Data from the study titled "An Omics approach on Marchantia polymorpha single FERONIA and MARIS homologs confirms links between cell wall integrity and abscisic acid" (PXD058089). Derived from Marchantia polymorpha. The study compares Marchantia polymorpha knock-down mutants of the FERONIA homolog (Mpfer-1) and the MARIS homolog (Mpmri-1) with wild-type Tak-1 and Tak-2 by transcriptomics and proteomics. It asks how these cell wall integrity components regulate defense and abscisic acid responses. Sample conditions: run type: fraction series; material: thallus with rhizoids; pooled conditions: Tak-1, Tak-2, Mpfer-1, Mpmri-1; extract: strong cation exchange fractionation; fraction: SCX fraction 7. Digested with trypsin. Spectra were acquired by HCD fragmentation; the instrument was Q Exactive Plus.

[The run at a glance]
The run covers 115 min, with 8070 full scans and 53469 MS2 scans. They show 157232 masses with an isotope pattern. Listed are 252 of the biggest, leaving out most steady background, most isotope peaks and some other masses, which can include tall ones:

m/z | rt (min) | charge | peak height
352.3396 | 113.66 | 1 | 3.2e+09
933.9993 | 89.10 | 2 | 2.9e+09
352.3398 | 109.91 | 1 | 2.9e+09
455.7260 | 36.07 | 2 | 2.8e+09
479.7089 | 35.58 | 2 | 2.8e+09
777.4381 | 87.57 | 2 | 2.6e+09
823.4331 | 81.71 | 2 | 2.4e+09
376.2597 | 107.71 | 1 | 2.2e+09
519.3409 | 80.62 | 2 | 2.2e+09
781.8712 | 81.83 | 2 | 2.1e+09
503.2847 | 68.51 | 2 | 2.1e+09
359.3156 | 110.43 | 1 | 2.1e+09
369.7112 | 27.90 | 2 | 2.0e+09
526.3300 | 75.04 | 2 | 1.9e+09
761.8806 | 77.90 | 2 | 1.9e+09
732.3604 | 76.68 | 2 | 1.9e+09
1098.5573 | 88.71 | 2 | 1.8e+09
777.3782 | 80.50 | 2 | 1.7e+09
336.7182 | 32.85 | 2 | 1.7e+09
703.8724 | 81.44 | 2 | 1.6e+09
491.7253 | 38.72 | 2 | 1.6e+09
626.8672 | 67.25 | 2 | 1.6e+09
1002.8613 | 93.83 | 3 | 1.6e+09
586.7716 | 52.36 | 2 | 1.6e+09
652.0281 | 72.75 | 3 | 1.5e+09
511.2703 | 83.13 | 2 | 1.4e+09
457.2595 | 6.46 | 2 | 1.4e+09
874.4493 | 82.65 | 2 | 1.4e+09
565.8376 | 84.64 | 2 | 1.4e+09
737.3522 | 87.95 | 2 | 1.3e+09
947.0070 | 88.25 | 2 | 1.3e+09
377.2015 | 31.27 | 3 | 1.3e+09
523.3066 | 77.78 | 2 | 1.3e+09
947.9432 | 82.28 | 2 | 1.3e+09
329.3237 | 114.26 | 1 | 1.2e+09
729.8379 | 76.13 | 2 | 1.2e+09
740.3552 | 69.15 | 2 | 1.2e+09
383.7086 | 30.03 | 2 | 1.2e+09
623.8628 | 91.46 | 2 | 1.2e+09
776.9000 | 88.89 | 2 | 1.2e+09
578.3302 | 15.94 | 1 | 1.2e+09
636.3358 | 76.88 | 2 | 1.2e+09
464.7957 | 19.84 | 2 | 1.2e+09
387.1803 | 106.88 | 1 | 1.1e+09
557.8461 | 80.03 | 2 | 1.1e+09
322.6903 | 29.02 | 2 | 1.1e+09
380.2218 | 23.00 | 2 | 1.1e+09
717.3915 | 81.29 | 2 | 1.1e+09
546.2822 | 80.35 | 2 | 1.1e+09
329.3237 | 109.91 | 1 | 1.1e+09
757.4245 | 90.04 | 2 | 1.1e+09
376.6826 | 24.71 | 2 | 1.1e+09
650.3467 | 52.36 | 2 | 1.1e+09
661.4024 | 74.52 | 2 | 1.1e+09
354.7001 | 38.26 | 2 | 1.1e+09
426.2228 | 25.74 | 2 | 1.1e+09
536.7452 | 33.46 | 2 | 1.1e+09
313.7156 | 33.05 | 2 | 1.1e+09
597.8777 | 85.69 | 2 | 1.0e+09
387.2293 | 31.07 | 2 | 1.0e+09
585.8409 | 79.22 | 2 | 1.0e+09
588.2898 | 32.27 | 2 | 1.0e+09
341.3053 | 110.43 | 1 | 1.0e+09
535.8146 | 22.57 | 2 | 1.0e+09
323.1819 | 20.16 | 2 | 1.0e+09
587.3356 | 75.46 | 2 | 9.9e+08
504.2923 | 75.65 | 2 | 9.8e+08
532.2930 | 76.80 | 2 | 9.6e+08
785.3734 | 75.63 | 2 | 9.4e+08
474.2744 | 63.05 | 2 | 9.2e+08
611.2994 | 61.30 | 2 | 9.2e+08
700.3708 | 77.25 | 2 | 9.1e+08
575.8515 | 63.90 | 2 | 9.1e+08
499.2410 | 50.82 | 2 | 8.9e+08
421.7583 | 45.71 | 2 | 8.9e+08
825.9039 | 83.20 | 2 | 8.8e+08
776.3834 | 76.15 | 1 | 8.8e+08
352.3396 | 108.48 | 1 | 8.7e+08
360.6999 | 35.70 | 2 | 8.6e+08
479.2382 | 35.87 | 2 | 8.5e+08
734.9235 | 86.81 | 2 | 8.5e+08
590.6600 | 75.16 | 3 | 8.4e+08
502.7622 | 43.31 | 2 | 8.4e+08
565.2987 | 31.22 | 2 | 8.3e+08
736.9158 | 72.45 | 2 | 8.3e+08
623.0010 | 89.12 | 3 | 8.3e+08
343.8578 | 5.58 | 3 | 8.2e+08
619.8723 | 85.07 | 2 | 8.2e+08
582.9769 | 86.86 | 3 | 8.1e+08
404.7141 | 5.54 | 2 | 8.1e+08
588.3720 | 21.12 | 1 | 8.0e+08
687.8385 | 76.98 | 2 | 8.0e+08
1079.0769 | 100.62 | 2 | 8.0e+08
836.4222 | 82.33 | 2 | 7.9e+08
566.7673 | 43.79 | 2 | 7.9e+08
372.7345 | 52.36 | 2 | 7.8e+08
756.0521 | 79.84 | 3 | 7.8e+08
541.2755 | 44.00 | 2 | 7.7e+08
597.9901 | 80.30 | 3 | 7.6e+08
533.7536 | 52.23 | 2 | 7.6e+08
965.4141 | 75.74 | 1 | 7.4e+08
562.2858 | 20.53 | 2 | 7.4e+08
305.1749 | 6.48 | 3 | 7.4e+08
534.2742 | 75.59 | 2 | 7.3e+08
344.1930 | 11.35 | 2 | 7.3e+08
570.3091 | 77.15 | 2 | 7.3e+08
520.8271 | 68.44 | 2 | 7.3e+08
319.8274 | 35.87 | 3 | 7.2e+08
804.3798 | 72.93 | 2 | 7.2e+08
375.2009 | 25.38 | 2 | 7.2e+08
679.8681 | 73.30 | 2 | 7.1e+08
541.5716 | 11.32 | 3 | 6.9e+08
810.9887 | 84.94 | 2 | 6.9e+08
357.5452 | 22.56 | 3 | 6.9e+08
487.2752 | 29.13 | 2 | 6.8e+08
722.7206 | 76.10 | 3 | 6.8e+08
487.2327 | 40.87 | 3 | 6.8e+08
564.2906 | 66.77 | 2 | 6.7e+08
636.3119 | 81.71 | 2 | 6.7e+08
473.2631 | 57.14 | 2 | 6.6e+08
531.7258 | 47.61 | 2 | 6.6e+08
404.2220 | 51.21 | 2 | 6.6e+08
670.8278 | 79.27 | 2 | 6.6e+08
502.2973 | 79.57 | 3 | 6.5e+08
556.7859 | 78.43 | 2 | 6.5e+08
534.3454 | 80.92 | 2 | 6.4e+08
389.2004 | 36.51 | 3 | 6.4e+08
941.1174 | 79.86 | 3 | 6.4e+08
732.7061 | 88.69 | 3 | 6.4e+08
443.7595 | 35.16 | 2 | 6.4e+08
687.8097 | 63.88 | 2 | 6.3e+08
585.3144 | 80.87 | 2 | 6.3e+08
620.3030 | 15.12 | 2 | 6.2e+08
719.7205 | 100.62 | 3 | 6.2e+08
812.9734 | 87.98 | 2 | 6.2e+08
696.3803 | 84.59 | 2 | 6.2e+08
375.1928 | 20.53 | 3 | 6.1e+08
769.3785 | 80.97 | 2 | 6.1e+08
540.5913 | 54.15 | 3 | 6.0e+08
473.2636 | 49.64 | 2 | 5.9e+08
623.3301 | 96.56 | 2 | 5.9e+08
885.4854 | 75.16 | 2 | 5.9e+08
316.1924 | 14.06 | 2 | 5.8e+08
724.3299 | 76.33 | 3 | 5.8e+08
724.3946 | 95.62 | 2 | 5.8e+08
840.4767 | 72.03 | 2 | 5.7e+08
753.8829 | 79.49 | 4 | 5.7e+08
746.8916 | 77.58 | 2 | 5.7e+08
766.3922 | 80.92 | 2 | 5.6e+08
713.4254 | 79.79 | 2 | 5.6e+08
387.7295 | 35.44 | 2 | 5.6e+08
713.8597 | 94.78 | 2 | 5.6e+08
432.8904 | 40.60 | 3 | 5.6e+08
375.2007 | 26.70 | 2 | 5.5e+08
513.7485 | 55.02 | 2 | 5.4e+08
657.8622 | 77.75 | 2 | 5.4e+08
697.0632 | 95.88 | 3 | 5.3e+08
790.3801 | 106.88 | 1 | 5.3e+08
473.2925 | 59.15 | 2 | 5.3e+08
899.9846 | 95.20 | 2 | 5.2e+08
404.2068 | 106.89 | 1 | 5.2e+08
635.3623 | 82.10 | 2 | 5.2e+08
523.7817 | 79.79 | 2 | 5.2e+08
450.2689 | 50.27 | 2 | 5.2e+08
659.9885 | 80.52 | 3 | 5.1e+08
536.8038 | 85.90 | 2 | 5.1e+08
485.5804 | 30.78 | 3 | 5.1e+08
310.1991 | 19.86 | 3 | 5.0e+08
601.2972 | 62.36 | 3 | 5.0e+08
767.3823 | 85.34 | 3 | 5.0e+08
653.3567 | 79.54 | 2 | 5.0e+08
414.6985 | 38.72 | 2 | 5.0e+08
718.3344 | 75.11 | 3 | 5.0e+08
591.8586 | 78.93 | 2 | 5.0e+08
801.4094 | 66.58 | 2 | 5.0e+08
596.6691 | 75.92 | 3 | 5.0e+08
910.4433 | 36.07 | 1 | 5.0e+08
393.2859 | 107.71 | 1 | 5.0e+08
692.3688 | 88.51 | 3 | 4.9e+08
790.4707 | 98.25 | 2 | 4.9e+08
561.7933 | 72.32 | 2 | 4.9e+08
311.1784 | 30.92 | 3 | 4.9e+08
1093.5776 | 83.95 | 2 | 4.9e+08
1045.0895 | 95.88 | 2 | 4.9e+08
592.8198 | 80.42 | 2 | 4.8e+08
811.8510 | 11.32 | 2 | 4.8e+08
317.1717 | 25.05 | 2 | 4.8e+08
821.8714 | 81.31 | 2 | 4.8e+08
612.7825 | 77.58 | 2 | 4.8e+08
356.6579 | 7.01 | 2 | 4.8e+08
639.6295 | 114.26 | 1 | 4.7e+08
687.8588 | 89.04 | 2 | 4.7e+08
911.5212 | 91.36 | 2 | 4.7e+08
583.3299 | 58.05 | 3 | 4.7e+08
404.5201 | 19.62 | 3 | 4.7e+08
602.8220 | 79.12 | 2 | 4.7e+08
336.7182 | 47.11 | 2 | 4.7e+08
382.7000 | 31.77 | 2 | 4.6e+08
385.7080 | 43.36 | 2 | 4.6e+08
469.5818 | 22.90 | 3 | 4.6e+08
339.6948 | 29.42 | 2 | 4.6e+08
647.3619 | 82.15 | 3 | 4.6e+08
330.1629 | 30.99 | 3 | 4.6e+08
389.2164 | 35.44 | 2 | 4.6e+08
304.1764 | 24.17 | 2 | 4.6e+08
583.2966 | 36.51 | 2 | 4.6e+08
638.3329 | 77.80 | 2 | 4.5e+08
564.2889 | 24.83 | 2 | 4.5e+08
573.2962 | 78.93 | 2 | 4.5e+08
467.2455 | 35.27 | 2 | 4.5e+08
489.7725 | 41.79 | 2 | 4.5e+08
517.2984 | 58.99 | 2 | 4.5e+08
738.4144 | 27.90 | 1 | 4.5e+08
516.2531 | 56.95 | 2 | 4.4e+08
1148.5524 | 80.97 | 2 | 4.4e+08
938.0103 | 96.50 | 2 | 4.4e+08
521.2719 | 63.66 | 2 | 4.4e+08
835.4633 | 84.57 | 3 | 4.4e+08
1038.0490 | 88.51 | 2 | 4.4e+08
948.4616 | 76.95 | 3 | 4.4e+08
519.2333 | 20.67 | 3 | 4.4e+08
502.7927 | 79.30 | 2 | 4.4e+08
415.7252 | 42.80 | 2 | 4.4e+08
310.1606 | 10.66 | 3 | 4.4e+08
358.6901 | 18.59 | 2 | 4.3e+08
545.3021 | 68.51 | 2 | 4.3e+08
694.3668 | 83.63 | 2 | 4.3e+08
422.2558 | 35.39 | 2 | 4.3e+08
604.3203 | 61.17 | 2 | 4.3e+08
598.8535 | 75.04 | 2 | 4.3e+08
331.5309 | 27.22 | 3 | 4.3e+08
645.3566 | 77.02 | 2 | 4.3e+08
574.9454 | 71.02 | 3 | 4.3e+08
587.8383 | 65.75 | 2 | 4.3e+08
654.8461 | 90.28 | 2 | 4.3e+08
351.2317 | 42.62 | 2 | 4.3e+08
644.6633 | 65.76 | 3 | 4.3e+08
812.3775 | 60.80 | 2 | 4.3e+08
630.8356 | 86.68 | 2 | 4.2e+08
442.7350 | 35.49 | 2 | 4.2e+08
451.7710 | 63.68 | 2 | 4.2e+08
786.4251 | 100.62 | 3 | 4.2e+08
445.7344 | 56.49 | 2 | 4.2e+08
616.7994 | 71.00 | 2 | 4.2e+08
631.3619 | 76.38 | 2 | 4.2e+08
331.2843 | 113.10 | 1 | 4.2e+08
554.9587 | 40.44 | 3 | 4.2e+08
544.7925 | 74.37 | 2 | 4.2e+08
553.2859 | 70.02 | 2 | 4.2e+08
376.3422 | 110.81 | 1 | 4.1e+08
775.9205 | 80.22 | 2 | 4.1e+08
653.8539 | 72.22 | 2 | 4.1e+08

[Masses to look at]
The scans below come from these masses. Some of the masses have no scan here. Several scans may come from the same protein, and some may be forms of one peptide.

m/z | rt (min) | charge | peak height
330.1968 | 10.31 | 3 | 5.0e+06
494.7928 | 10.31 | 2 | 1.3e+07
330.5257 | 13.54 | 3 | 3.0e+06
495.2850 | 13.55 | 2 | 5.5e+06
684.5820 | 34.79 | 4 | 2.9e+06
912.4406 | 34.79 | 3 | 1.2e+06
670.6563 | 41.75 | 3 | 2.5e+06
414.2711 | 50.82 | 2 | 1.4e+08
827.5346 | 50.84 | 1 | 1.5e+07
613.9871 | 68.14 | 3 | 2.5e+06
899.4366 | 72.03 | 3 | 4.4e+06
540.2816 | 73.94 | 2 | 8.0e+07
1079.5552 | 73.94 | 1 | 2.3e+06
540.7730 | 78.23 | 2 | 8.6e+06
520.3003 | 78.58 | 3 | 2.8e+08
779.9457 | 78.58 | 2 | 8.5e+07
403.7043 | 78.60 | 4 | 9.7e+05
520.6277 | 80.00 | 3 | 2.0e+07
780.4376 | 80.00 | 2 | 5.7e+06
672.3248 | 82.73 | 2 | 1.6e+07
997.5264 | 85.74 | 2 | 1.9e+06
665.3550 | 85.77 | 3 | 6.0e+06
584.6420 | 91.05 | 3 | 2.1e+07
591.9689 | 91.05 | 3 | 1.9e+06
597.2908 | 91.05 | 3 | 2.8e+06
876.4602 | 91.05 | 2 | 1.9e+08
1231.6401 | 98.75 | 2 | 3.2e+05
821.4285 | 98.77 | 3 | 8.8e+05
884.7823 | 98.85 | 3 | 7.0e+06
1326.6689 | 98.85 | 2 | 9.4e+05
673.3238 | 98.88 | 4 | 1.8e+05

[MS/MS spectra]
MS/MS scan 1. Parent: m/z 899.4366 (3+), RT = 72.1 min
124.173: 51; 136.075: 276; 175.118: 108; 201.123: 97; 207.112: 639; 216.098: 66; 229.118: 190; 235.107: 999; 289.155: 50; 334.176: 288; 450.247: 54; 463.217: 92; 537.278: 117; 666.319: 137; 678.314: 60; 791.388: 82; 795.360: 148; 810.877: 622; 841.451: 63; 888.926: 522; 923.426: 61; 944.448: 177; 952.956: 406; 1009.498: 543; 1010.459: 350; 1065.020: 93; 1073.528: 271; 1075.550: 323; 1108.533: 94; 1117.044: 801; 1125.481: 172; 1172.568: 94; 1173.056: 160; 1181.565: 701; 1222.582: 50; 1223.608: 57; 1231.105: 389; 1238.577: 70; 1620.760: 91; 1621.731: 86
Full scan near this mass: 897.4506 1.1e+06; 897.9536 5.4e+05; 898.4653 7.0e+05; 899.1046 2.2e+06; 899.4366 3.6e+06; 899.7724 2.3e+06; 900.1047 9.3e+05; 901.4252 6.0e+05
What it could be:
#1 AYVESQLQRPPTSLDSQEESGAFR isolated at M+1 (almost certain)
What each peak is:
136.075 immonium Y
175.118 y1
201.123 int SL
207.112 a2
216.098 int SQ
229.118 int VE
235.107 b2
334.176 b3
450.247 y4
463.217 b4
537.278 y5
666.319 y6
678.314 b6
791.388 b7
795.360 y7
810.877 y15^2
888.926 y16^2
923.426 y8
944.448 y17-NH3^2
952.956 y17^2
1009.498 y18^2
1010.459 y9
1065.020 y19-NH3^2
1073.528 y19^2
1075.550 b9
1108.533 y20-NH3^2
1117.044 y20^2
1125.481 y10
1172.568 y21-H2O^2
1173.056 y21-NH3^2
1181.565 y21^2
1222.582 y22-NH3^2
1231.105 y22^2
1620.760 y15

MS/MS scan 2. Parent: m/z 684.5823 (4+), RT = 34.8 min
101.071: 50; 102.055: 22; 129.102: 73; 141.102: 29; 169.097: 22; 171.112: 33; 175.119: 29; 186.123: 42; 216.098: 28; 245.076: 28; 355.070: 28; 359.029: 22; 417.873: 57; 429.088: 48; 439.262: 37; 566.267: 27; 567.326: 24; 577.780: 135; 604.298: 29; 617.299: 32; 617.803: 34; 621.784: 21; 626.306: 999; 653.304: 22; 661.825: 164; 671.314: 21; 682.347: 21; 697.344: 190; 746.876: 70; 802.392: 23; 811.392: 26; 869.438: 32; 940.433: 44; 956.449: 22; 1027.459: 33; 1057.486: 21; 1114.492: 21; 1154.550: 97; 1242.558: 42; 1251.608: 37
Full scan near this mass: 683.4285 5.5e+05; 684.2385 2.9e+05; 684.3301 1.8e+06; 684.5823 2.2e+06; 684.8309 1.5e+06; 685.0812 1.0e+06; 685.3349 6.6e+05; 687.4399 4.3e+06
What it could be:
#1 GKGPVQDEESSQVAAPPTSHQTQAER isolated at M+1 (almost certain)
What each peak is:
101.071 immonium Q
102.055 immonium E
169.097 b2-NH3
171.112 int VA
175.119 y1
186.123 b2
216.098 int SQ
245.076 int DE
417.873 y11^3
439.262 b5
567.326 b6
577.780 y10^2
604.298 y5
617.299 y11-H2O^2
617.803 y11-H2O^2 M+1
621.784 b12^2
626.306 y11^2
653.304 y12-NH3^2
661.825 y12^2
671.314 b13^2
682.347 b7
697.344 y13^2
746.876 y14^2
802.392 y15-NH3^2
811.392 b8
940.433 b9
956.449 y8
1027.459 b10
1057.486 y9
1114.492 b11
1154.550 y10
1242.558 b12
1251.608 y11

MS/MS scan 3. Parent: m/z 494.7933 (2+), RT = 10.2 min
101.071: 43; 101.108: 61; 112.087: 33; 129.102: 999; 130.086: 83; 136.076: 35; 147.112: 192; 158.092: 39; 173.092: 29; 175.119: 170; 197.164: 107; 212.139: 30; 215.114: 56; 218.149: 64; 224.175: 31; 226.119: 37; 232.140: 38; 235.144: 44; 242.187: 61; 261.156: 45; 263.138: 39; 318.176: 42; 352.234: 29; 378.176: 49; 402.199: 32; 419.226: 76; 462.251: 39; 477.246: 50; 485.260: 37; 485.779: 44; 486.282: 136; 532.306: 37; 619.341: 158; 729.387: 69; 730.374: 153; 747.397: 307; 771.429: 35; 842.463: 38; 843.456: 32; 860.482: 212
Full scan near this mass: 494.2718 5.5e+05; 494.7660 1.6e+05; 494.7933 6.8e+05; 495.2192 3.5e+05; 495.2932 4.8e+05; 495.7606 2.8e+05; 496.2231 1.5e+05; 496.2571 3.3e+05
What it could be:
#1 KIQSLSNAK (almost certain)
What each peak is:
101.071 immonium Q
101.108 a1
129.102 y1-H2O
130.086 y1-NH3
147.112 y1
218.149 y2
224.175 b2-H2O
242.187 b2
352.234 b3-H2O
402.199 y4-NH3
419.226 y4
485.779 parent-H2O^2
486.282 parent-NH3^2
532.306 y5
619.341 y6
729.387 y7-H2O
730.374 y7-NH3
747.397 y7
771.429 b7
842.463 b8
843.456 y8-NH3
860.482 y8

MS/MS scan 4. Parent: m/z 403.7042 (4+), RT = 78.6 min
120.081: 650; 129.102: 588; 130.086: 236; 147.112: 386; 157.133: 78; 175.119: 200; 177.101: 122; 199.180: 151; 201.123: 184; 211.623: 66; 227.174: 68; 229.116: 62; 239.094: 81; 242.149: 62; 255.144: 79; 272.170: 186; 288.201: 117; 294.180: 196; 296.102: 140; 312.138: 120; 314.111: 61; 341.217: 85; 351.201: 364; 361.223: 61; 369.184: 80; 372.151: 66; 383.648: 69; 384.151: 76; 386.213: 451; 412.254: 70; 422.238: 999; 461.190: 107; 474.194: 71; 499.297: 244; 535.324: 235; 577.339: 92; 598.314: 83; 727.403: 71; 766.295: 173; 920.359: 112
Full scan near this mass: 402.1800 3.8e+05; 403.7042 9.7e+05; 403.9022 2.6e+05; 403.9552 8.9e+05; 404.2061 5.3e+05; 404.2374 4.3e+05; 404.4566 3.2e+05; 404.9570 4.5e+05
What it could be:
#1 IKNEIDPTLIAGFK, carrying an iron(III) ion in place of three protons (+52.911 Da) at an undetermined site (about even)
What each peak is:
120.081 immonium F
129.102 y1-H2O
130.086 y1-NH3
147.112 y1
199.180 int LI-CO
201.123 int ID-CO
211.623 y4^2
227.174 int LI
229.116 int ID
242.149 int IAG
294.180 y2
351.201 y3
383.648 b6^2
422.238 y4
535.324 y5
766.295 b6

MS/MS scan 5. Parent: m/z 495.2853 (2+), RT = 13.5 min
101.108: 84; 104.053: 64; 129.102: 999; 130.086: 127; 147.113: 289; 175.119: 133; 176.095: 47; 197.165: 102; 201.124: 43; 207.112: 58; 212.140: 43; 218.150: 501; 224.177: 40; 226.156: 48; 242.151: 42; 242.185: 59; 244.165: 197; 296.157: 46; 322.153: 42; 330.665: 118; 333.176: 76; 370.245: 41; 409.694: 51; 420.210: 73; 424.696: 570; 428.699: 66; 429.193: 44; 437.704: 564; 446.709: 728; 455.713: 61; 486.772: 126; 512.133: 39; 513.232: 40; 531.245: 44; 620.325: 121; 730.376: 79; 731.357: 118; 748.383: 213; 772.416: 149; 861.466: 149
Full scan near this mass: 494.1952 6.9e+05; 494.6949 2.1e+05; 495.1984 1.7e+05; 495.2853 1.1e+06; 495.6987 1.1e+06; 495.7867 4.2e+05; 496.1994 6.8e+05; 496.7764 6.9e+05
Against scan 3, this peptide measures about 0.98 Da heavier. The peaks in common include that scan's b2, y1 and y2. Moved by the same mass: that scan's b7 to 772.416, y4 to 420.210, y6 to 620.325, y7 to 748.383, y8 to 861.466.
What it could be:
#1 KIQSLSN(+0.98)AK (almost certain)
What each peak is:
101.108 a1
129.102 y1-H2O
130.086 y1-NH3
147.113 y1
201.124 y2-NH3
218.150 y2
224.177 b2-H2O
242.185 b2
333.176 y3
370.245 b3
420.210 y4
486.772 parent-NH3^2
620.325 y6
730.376 y7-H2O
731.357 y7-NH3
748.383 y7
772.416 b7
861.466 y8

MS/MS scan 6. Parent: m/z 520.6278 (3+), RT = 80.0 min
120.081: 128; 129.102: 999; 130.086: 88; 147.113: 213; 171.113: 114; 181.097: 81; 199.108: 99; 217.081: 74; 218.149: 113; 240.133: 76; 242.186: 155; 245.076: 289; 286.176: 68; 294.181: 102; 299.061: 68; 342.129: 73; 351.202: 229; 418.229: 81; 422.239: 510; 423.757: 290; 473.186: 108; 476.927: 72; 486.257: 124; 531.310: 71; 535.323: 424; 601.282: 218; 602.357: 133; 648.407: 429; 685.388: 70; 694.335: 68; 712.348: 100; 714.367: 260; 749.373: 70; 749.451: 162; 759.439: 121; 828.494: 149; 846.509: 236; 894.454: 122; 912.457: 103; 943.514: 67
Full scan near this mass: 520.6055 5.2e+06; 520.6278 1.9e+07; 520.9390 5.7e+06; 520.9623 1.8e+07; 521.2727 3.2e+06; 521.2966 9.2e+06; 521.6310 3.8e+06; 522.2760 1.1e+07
What it could be:
#1 IKN(+0.98)EIDPTLIAGFK (highly likely)
What each peak is:
120.081 immonium F
129.102 y1-H2O
130.086 y1-NH3
147.113 y1
171.113 int PT-CO
181.097 int PT-H2O
199.108 int PT
217.081 int N(+0.98)E-CO
242.186 b2
245.076 int N(+0.98)E
294.181 y2
351.202 y3
422.239 y4
423.757 y8^2
473.186 int N(+0.98)EID
486.257 b4
535.323 y5
648.407 y6
714.367 b6
749.451 y7
828.494 y8-H2O
846.509 y8
894.454 b8-H2O

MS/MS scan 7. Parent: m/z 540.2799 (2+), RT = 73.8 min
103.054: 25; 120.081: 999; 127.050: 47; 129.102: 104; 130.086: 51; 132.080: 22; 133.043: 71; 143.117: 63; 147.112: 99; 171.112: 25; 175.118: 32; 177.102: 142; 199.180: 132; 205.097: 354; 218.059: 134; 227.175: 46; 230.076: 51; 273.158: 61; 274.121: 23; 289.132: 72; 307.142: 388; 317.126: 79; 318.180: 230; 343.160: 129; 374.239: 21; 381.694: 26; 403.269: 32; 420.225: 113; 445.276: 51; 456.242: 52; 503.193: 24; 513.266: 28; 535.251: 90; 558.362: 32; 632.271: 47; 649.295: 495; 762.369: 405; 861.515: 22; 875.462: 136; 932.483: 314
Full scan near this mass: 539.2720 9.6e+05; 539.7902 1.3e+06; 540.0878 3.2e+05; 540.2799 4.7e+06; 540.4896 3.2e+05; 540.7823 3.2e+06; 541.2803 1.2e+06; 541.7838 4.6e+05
What it could be:
#1 FGLINDIC(+57.02)K (almost certain)
What each peak is:
120.081 immonium F
129.102 y1-H2O
130.086 y1-NH3
133.043 immonium C(cam)
143.117 int GL-CO
147.112 y1
171.112 int GL
177.102 a2
199.180 int LI-CO
205.097 b2
227.175 int LI
230.076 int ND
274.121 int IC(+57.02)
289.132 y2-H2O
307.142 y2
318.180 b3
343.160 int IND
381.694 y6^2
420.225 y3
456.242 int LIND
503.193 int NDIC(+57.02)
535.251 y4
632.271 y5-NH3
649.295 y5
875.462 y7
932.483 y8

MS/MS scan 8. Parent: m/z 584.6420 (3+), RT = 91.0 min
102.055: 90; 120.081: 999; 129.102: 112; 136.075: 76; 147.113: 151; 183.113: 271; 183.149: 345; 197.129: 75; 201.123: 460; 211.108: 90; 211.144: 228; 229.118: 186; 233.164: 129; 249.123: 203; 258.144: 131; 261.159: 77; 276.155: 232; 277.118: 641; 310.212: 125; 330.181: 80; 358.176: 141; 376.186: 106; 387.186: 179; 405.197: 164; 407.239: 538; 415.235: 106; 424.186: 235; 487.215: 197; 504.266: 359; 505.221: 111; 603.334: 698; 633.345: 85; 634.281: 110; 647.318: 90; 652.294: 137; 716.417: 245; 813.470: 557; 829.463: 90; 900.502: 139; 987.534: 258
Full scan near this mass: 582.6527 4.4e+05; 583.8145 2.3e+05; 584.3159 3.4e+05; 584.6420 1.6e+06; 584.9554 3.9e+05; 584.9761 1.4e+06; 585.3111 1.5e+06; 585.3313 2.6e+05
What it could be:
#1 EVFEFLSSPIVVEEK (almost certain)
What each peak is:
102.055 a1
120.081 immonium F
129.102 y1-H2O
147.113 y1
183.149 int PI-CO
201.123 a2
211.108 b2-H2O
211.144 int PI
229.118 b2
233.164 int FL-CO
249.123 int FE-CO
258.144 y2-H2O
261.159 int FL
276.155 y2
277.118 int FE
310.212 int PIV
358.176 b3-H2O
376.186 b3
387.186 y3-H2O
405.197 y3
407.239 y7^2
424.186 int FEF
487.215 b4-H2O
504.266 y4
603.334 y5
634.281 b5-H2O
652.294 b5
716.417 y6
813.470 y7
900.502 y8
987.534 y9

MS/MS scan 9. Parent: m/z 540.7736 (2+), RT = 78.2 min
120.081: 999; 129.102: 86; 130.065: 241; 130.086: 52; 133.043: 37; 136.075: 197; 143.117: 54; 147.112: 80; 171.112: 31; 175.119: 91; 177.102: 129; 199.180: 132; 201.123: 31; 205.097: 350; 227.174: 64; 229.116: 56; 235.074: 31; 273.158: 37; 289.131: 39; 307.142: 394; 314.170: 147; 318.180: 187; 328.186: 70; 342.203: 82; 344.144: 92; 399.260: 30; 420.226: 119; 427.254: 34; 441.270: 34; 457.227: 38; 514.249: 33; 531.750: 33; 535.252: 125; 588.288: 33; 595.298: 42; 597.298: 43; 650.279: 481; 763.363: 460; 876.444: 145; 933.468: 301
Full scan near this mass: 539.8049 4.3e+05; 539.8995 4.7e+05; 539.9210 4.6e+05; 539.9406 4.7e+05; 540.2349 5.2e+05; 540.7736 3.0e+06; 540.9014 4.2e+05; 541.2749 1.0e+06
Compared with scan 7, this peptide measures about 0.99 Da heavier. Shared peaks include that scan's b2, b3, y1, y2, y3 and y4. Shifted by that mass: scan 7's y5 to 650.279, y7 to 876.444, y8 to 933.468.
What it could be:
#1 FGLIN(+0.98)DIC(+57.02)K (almost certain)
What each peak is:
120.081 immonium F
129.102 y1-H2O
130.086 y1-NH3
133.043 immonium C(cam)
143.117 int GL-CO
147.112 y1
171.112 int GL
177.102 a2
199.180 int LI-CO
201.123 int IN(+0.98)-CO
205.097 b2
227.174 int LI
229.116 int IN(+0.98)
289.131 y2-H2O
307.142 y2
318.180 b3
342.203 int LIN(+0.98)
344.144 int IN(+0.98)D
420.226 y3
457.227 int LIN(+0.98)D
535.252 y4
650.279 y5
763.363 y6
876.444 y7
933.468 y8

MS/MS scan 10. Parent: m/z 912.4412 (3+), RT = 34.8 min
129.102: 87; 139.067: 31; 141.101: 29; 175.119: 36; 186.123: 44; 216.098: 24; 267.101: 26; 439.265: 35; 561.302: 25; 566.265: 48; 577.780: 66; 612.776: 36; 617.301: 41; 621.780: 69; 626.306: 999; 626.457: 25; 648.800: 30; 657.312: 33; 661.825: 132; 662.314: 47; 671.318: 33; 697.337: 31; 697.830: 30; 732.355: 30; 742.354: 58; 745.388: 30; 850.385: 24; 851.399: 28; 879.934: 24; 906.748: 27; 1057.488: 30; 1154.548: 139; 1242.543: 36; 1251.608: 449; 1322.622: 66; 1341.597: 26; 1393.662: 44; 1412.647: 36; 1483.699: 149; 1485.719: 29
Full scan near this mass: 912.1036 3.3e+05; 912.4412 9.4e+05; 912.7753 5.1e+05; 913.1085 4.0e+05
What it could be:
#1 GKGPVQDEESSQVAAPPTSHQTQAER isolated at M+1 (highly likely)
What each peak is:
175.119 y1
186.123 b2
216.098 int SQ
439.265 b5
577.780 y10^2
612.776 b12-H2O^2
617.301 y11-H2O^2
621.780 b12^2
626.306 y11^2
661.825 y12^2
662.314 b13-H2O^2
671.318 b13^2
697.337 y13^2
697.830 b14-H2O^2
732.355 y6
742.354 b15^2
851.399 y7-H2O
1057.488 y9
1154.548 y10
1242.543 b12
1251.608 y11
1322.622 y12
1393.662 y13
1412.647 b14
1483.699 b15

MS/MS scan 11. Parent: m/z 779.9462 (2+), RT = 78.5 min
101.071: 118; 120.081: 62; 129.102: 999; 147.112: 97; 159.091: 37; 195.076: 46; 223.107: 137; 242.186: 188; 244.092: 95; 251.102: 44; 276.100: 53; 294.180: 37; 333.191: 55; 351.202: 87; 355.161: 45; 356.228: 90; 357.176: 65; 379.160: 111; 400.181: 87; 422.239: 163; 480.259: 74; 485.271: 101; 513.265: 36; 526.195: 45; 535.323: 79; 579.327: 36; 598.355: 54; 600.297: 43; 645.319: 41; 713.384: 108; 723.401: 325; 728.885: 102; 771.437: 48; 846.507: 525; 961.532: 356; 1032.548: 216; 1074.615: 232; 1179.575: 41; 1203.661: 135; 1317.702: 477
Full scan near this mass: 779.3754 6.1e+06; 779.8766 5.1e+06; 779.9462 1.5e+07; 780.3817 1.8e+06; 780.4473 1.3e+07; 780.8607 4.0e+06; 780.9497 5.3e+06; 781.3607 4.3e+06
Relative to scan 6, the neutral mass is about 0.98 Da lighter. Recurring here: scan 6's b2, y1, y2, y3, y4, y5 and y8. Shifted by that mass: that scan's b4 to 485.271, b6 to 713.384.
What it could be:
#1 IKNEIDPTLIAGFK (almost certain)
What each peak is:
120.081 immonium F
129.102 y1-H2O
147.112 y1
242.186 b2
244.092 int NE
294.180 y2
351.202 y3
356.228 b3
357.176 int NEI
422.239 y4
485.271 b4
535.323 y5
598.355 b5
713.384 b6
723.401 y13^2
771.437 parent-NH3^2
846.507 y8
961.532 y9
1074.615 y10
1203.661 y11
1317.702 y12
Looks chimeric with: SYQM(+15.99)PEQVVFWK/2 at m/z 779.37, with b2 251.102, y2 333.191, b3 379.160, y3 480.259, b4 526.195, y4 579.327, y8 1032.548

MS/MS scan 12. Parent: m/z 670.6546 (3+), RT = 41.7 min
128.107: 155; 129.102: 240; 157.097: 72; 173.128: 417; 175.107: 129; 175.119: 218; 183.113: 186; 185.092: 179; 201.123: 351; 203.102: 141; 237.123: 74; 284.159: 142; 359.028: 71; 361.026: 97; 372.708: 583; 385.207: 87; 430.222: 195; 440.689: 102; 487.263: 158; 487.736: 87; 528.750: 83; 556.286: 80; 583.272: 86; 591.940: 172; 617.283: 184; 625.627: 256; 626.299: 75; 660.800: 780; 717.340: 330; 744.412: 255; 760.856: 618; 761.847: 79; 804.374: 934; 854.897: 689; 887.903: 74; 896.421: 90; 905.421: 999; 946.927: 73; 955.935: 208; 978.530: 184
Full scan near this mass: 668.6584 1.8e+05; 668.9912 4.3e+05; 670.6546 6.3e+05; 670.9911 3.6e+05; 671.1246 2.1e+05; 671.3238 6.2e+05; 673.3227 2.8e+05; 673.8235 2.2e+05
What it could be:
#1 VTTTSSISC(+57.02)VDDTRPGSAR (almost certain)
What each peak is:
173.128 a2
175.107 int TT-CO
175.119 y1
183.113 b2-H2O
185.092 int TT-H2O
201.123 b2
203.102 int TT
284.159 b3-H2O
372.708 y7^2
385.207 b4-H2O
430.222 y8^2
487.263 y5
487.736 y9^2
617.283 y11^2
660.800 y12^2
717.340 y13^2
744.412 y7
760.856 y14^2
804.374 y15^2
854.897 y16^2
896.421 y17-H2O^2
905.421 y17^2

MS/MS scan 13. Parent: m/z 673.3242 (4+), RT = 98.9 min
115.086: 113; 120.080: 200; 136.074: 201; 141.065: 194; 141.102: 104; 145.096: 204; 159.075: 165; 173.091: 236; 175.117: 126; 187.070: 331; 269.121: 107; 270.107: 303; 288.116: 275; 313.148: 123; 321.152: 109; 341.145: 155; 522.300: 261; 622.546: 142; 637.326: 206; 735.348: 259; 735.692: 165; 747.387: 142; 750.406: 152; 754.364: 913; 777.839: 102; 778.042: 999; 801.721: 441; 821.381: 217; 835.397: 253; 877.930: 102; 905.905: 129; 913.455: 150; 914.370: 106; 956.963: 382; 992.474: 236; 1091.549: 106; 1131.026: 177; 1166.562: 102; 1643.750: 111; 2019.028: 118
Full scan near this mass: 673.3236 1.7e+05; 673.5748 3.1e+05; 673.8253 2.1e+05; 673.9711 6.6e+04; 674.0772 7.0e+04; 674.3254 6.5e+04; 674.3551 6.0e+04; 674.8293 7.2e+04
What it could be:
#1 ADTAAGGYASALAELAQGGNILDAIYR + a calcium ion in place of two protons (+37.947 Da) (site open) (about even)
What each peak is:
136.074 immonium Y
159.075 a2
175.117 y1
187.070 b2
270.107 b3-H2O
288.116 b3
321.152 y2-NH3
341.145 b4-H2O
522.300 y4
637.326 y5
750.406 y6
821.381 y15^2
877.930 y16^2
913.455 y17^2
956.963 y18^2
992.474 y19^2
1131.026 y22^2
1166.562 y23^2

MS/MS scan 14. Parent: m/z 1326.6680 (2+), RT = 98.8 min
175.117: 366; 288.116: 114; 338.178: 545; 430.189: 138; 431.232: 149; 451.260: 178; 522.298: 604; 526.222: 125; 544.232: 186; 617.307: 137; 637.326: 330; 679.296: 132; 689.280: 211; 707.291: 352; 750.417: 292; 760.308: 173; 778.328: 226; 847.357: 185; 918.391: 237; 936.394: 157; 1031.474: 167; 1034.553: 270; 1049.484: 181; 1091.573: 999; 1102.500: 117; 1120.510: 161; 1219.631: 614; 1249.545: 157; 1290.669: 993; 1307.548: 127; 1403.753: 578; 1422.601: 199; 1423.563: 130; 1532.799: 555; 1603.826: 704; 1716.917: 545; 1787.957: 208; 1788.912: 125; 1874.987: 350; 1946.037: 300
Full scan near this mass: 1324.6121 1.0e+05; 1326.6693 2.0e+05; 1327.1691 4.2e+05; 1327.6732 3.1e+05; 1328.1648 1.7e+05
What it could be:
#1 ADTAAGGYASALAELAQGGNILDAIYR (almost certain)
What each peak is:
175.117 y1
288.116 b3
338.178 y2
430.189 b5
451.260 y3
522.298 y4
526.222 b7-H2O
544.232 b7
637.326 y5
679.296 a8
689.280 b8-H2O
707.291 b8
750.417 y6
778.328 b9
847.357 b10-H2O
918.391 b11-H2O
936.394 b11
1031.474 b12-H2O
1034.553 y9
1049.484 b12
1091.573 y10
1102.500 b13-H2O
1120.510 b13
1219.631 y11
1249.545 b14
1290.669 y12
1403.753 y13
1532.799 y14
1603.826 y15
1716.917 y16
1787.957 y17
1874.987 y18
1946.037 y19

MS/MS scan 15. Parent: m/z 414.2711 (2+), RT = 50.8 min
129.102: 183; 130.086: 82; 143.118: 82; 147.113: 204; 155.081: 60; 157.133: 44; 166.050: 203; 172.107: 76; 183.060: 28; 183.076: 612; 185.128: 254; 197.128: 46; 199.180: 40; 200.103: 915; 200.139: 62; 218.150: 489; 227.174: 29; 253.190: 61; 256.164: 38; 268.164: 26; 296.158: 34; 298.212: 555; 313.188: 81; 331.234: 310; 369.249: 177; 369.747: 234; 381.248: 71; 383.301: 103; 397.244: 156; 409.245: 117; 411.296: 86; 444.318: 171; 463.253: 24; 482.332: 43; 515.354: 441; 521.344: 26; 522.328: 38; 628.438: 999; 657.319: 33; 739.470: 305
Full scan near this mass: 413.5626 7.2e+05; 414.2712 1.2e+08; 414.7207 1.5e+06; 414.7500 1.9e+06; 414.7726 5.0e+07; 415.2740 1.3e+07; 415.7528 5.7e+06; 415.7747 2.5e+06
What it could be:
#1 AQLALIAK (almost certain)
What each peak is:
129.102 y1-H2O
130.086 y1-NH3
147.113 y1
157.133 int LA-CO
172.107 a2
183.076 b2-NH3
185.128 int LA
199.180 int LI-CO
200.103 b2
200.139 y2-H2O
218.150 y2
227.174 int LI
296.158 b3-NH3
298.212 int LAL
313.188 b3
331.234 y3
369.249 int ALIA
411.296 int LALI
444.318 y4
515.354 y5
628.438 y6
739.470 y7-NH3

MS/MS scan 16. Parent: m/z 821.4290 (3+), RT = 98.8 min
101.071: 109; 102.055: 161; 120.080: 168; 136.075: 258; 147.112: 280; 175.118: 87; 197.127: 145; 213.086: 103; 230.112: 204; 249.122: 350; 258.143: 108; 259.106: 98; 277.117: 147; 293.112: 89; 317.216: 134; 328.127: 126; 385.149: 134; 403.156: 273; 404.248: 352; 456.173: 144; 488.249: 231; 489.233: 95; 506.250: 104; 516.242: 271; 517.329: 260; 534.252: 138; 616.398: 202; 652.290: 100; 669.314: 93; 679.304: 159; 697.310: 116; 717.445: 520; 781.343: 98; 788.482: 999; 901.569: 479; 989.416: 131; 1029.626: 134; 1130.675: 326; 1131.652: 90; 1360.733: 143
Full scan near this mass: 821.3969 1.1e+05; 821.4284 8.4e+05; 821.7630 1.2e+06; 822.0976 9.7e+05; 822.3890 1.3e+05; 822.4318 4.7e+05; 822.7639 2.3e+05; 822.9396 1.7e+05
What it could be:
#1 EFSGIYYELTETQLATVISAVK (almost certain)
What each peak is:
101.071 immonium Q
102.055 a1
120.080 immonium F
136.075 immonium Y
147.112 y1
230.112 int TQ
249.122 a2
258.143 int SGI
259.106 b2-H2O
277.117 b2
293.112 int YE
317.216 y3
403.156 b4-H2O
404.248 y4
456.173 int YYE
516.242 b5-H2O
517.329 y5
534.252 b5
616.398 y6
679.304 b6-H2O
697.310 b6
717.445 y7
788.482 y8
901.569 y9
989.416 b8
1029.626 y10
1130.675 y11

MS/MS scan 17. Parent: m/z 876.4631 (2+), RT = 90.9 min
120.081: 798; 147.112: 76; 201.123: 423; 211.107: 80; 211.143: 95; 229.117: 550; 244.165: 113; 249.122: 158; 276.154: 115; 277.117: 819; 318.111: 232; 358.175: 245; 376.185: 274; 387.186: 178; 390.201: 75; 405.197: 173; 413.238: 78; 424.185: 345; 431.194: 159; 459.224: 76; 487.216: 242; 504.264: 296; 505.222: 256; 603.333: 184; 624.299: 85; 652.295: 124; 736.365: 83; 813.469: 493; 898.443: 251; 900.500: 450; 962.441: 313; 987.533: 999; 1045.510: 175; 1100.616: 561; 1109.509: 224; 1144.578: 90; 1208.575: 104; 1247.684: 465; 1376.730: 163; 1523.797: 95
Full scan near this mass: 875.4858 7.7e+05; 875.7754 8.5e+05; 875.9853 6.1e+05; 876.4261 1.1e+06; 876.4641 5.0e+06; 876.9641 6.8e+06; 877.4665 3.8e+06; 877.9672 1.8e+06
Same neutral mass as scan 8, in a different charge state and at about the same time. Recurring here: scan 8's y1, y2, y3, y4, y5, y7, y8 and y9.
What it could be:
#1 EVFEFLSSPIVVEEK (almost certain)
What each peak is:
120.081 immonium F
147.112 y1
201.123 a2
211.107 b2-H2O
211.143 int PI
229.117 b2
249.122 int FE-CO
276.154 y2
277.117 int FE
358.175 b3-H2O
376.185 b3
387.186 y3-H2O
390.201 int EFL
405.197 y3
424.185 int FEF
487.216 b4-H2O
504.264 y4
505.222 b4
603.333 y5
624.299 a5
652.295 b5
813.469 y7
900.500 y8
987.533 y9
1100.616 y10
1247.684 y11
1376.730 y12
1523.797 y13

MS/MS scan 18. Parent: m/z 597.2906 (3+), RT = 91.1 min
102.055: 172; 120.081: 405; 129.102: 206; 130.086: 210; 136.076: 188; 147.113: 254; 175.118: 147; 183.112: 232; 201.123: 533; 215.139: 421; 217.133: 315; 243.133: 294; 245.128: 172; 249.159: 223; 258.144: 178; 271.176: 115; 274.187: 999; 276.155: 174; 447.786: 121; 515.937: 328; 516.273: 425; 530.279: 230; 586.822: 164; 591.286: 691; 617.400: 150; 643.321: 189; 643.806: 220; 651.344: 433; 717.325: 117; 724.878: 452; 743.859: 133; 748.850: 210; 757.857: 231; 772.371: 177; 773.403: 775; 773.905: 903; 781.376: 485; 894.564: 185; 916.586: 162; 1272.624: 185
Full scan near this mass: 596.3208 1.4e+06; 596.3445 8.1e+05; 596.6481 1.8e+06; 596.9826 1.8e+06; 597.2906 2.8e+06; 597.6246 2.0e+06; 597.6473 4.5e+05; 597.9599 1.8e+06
What it could be:
#1 EVFEFLSSPIVVEEK + a calcium ion in place of two protons (+37.947 Da) (site open) (about even)
What each peak is:
102.055 a1
120.081 immonium F
129.102 y1-H2O
130.086 y1-NH3
147.113 y1
201.123 a2
258.144 y2-H2O
276.155 y2
591.286 parent-H2O^3
643.321 y11^2
772.371 y13-H2O^2
781.376 y13^2

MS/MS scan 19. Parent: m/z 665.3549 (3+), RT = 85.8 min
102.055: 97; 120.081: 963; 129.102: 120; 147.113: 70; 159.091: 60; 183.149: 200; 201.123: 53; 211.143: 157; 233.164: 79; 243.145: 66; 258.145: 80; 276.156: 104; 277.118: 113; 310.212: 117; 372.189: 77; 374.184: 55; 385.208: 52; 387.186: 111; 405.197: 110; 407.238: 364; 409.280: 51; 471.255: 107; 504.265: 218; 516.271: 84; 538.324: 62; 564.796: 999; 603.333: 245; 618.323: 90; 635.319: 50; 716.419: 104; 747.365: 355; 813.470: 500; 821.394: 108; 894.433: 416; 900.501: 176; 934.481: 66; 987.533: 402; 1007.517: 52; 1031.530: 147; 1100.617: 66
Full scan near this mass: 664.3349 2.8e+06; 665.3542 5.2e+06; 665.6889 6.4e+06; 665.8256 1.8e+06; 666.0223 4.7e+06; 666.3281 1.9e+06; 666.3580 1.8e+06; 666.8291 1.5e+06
Relative to scan 17, the neutral mass is about 242.13 Da heavier. Recurring here: that scan's y2, y3, y4, y5, y7, y8, y9 and y10. Shifted by that mass: that scan's b2 to 471.255 (b4 here), b3 to 618.323 (b5 here), b4 to 747.365 (b6 here), b5 to 894.433 (b7 here).
What it could be:
#1 NKEVFEFLSSPIVVEEK (almost certain)
What each peak is:
102.055 immonium E
120.081 immonium F
129.102 y1-H2O
147.113 y1
183.149 int PI-CO
201.123 int LS
211.143 int PI
243.145 b2
258.145 y2-H2O
276.156 y2
277.118 int FE
310.212 int PIV
372.189 b3
374.184 b6^2
385.208 int LSSP
387.186 y3-H2O
405.197 y3
407.238 y7^2
409.280 int PIVV
471.255 b4
504.265 y4
538.324 int PIVVE
603.333 y5
618.323 b5
716.419 y6
747.365 b6
813.470 y7
894.433 b7
900.501 y8
987.533 y9
1007.517 b8
1100.617 y10
Looks chimeric with: SDPPIWSEIMR/2 at m/z 665.83, with y5 635.319, y6 821.394, y7 934.481, y8 1031.530

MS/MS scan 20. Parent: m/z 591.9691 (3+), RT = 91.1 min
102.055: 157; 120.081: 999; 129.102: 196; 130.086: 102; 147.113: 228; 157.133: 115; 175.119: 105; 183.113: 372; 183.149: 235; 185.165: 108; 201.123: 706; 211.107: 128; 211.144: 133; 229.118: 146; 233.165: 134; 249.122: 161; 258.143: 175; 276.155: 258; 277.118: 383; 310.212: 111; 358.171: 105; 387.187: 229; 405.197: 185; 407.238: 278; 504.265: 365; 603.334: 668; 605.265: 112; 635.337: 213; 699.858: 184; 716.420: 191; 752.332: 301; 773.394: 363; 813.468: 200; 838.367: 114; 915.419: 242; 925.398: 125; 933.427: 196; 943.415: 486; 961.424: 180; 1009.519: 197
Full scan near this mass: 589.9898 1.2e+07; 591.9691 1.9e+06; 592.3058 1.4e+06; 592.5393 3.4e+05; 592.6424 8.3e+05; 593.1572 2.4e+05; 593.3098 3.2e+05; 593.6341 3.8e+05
What it could be: no peptide assigned

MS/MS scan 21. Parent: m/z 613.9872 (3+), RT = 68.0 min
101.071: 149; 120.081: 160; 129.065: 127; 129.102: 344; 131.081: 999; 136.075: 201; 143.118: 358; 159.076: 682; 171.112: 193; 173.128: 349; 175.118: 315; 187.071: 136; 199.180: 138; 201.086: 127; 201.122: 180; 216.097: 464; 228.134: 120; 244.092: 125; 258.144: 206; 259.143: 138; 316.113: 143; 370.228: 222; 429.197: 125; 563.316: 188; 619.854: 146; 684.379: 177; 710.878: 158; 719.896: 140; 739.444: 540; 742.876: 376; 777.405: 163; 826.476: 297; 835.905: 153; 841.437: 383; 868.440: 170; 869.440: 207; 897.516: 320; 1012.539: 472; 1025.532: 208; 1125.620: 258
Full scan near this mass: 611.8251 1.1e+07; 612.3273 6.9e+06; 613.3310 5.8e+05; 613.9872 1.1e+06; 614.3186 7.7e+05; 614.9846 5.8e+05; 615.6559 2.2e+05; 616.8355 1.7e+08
What it could be:
#1 SAGADAELLDASPPLKER (almost certain)
What each peak is:
101.071 int AG-CO
129.065 int AG
131.081 a2
159.076 b2
175.118 y1
187.071 int AD
201.086 int AE
216.097 b3
244.092 int GAD
258.144 int KE
316.113 int DAE
370.228 y6^2
429.197 int DAEL
563.316 y10^2
619.854 y11^2
684.379 y12^2
719.896 y13^2
739.444 y6
777.405 y14^2
826.476 y7
841.437 y16^2
868.440 y17-NH3^2
897.516 y8
1012.539 y9
1125.620 y10

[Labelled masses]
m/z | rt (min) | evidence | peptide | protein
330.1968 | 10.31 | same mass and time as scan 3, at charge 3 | KIQSLSNAK | ATP synthase delta chain, chloroplastic (A0A176WST2)
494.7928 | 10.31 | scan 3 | KIQSLSNAK | ATP synthase delta chain, chloroplastic (A0A176WST2)
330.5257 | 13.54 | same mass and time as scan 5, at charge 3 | KIQSLSN(+0.98)AK | ATP synthase delta chain, chloroplastic (A0A176WST2)
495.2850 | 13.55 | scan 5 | KIQSLSN(+0.98)AK | ATP synthase delta chain, chloroplastic (A0A176WST2)
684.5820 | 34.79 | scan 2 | GKGPVQDEESSQVAAPPTSHQTQAER isolated at M+1 | RING-type E3 ubiquitin transferase (A0A2R6XJB6)
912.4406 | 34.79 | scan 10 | GKGPVQDEESSQVAAPPTSHQTQAER isolated at M+1 | RING-type E3 ubiquitin transferase (A0A2R6XJB6)
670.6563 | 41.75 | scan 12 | VTTTSSISC(+57.02)VDDTRPGSAR | RING-type E3 ubiquitin transferase (A0A2R6XJB6)
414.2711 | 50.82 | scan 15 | AQLALIAK | ATP synthase delta chain, chloroplastic (A0A176WST2)
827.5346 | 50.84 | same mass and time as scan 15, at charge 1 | AQLALIAK | ATP synthase delta chain, chloroplastic (A0A176WST2)
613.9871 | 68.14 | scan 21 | SAGADAELLDASPPLKER | RING-type E3 ubiquitin transferase (A0A2R6XJB6)
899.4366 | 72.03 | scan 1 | AYVESQLQRPPTSLDSQEESGAFR isolated at M+1 | RING-type E3 ubiquitin transferase (A0A2R6XJB6)
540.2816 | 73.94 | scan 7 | FGLINDIC(+57.02)K | ATP synthase delta chain, chloroplastic (A0A176WST2)
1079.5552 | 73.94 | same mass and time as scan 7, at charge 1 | FGLINDIC(+57.02)K | ATP synthase delta chain, chloroplastic (A0A176WST2)
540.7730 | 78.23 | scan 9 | FGLIN(+0.98)DIC(+57.02)K | ATP synthase delta chain, chloroplastic (A0A176WST2)
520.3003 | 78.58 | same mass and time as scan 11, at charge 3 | IKNEIDPTLIAGFK | ATP synthase delta chain, chloroplastic (A0A176WST2)
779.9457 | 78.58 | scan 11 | IKNEIDPTLIAGFK | ATP synthase delta chain, chloroplastic (A0A176WST2)
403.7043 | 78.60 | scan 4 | IKNEIDPTLIAGFK with an iron(III) ion in place of three protons (+52.911 Da); the site is not settled (only a guess) | ATP synthase delta chain, chloroplastic (A0A176WST2), if the peptide is right
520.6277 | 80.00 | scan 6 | IKN(+0.98)EIDPTLIAGFK | ATP synthase delta chain, chloroplastic (A0A176WST2)
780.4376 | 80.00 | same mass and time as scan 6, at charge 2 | IKN(+0.98)EIDPTLIAGFK | ATP synthase delta chain, chloroplastic (A0A176WST2)
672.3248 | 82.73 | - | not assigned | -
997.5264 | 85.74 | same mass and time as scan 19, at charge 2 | NKEVFEFLSSPIVVEEK | ATP synthase delta chain, chloroplastic (A0A176WST2)
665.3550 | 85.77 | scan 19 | NKEVFEFLSSPIVVEEK | ATP synthase delta chain, chloroplastic (A0A176WST2)
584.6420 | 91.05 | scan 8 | EVFEFLSSPIVVEEK | ATP synthase delta chain, chloroplastic (A0A176WST2)
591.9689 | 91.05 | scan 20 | not assigned | -
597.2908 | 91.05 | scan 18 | EVFEFLSSPIVVEEK and a calcium ion in place of two protons (+37.947 Da), position not fixed by the fragments (only a guess) | ATP synthase delta chain, chloroplastic (A0A176WST2), if the peptide is right
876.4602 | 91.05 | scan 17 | EVFEFLSSPIVVEEK | ATP synthase delta chain, chloroplastic (A0A176WST2)
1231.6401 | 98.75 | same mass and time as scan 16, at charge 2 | EFSGIYYELTETQLATVISAVK | ATP synthase delta chain, chloroplastic (A0A176WST2)
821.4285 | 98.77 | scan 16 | EFSGIYYELTETQLATVISAVK | ATP synthase delta chain, chloroplastic (A0A176WST2)
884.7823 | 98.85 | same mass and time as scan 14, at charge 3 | ADTAAGGYASALAELAQGGNILDAIYR | ATP synthase delta chain, chloroplastic (A0A176WST2)
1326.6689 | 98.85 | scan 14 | ADTAAGGYASALAELAQGGNILDAIYR | ATP synthase delta chain, chloroplastic (A0A176WST2)
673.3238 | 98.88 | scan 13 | ADTAAGGYASALAELAQGGNILDAIYR with a calcium ion in place of two protons (+37.947 Da) (unlocalised) (only a guess) | ATP synthase delta chain, chloroplastic (A0A176WST2), if the peptide is right

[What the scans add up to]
- Scans 1, 2, 10, 12 and 21: 4 peptides of RING-type E3 ubiquitin transferase (MARPO_0012s0113, A0A2R6XJB6). These scans cover residues 155-173, 298-321, 600-617 and 763-788 of its 1010 residues.
- Scans 3, 5, 6, 7, 8, 9, 11, 14, 15, 16, 17 and 19: 8 peptides of ATP synthase delta chain, chloroplastic (AXG93_1356s1050, A0A176WST2). These scans cover residues 245-271, 282-298, 329-359, 363-379 and 383-396 of its 431 residues. Scans 4, 13 and 18 may belong here too.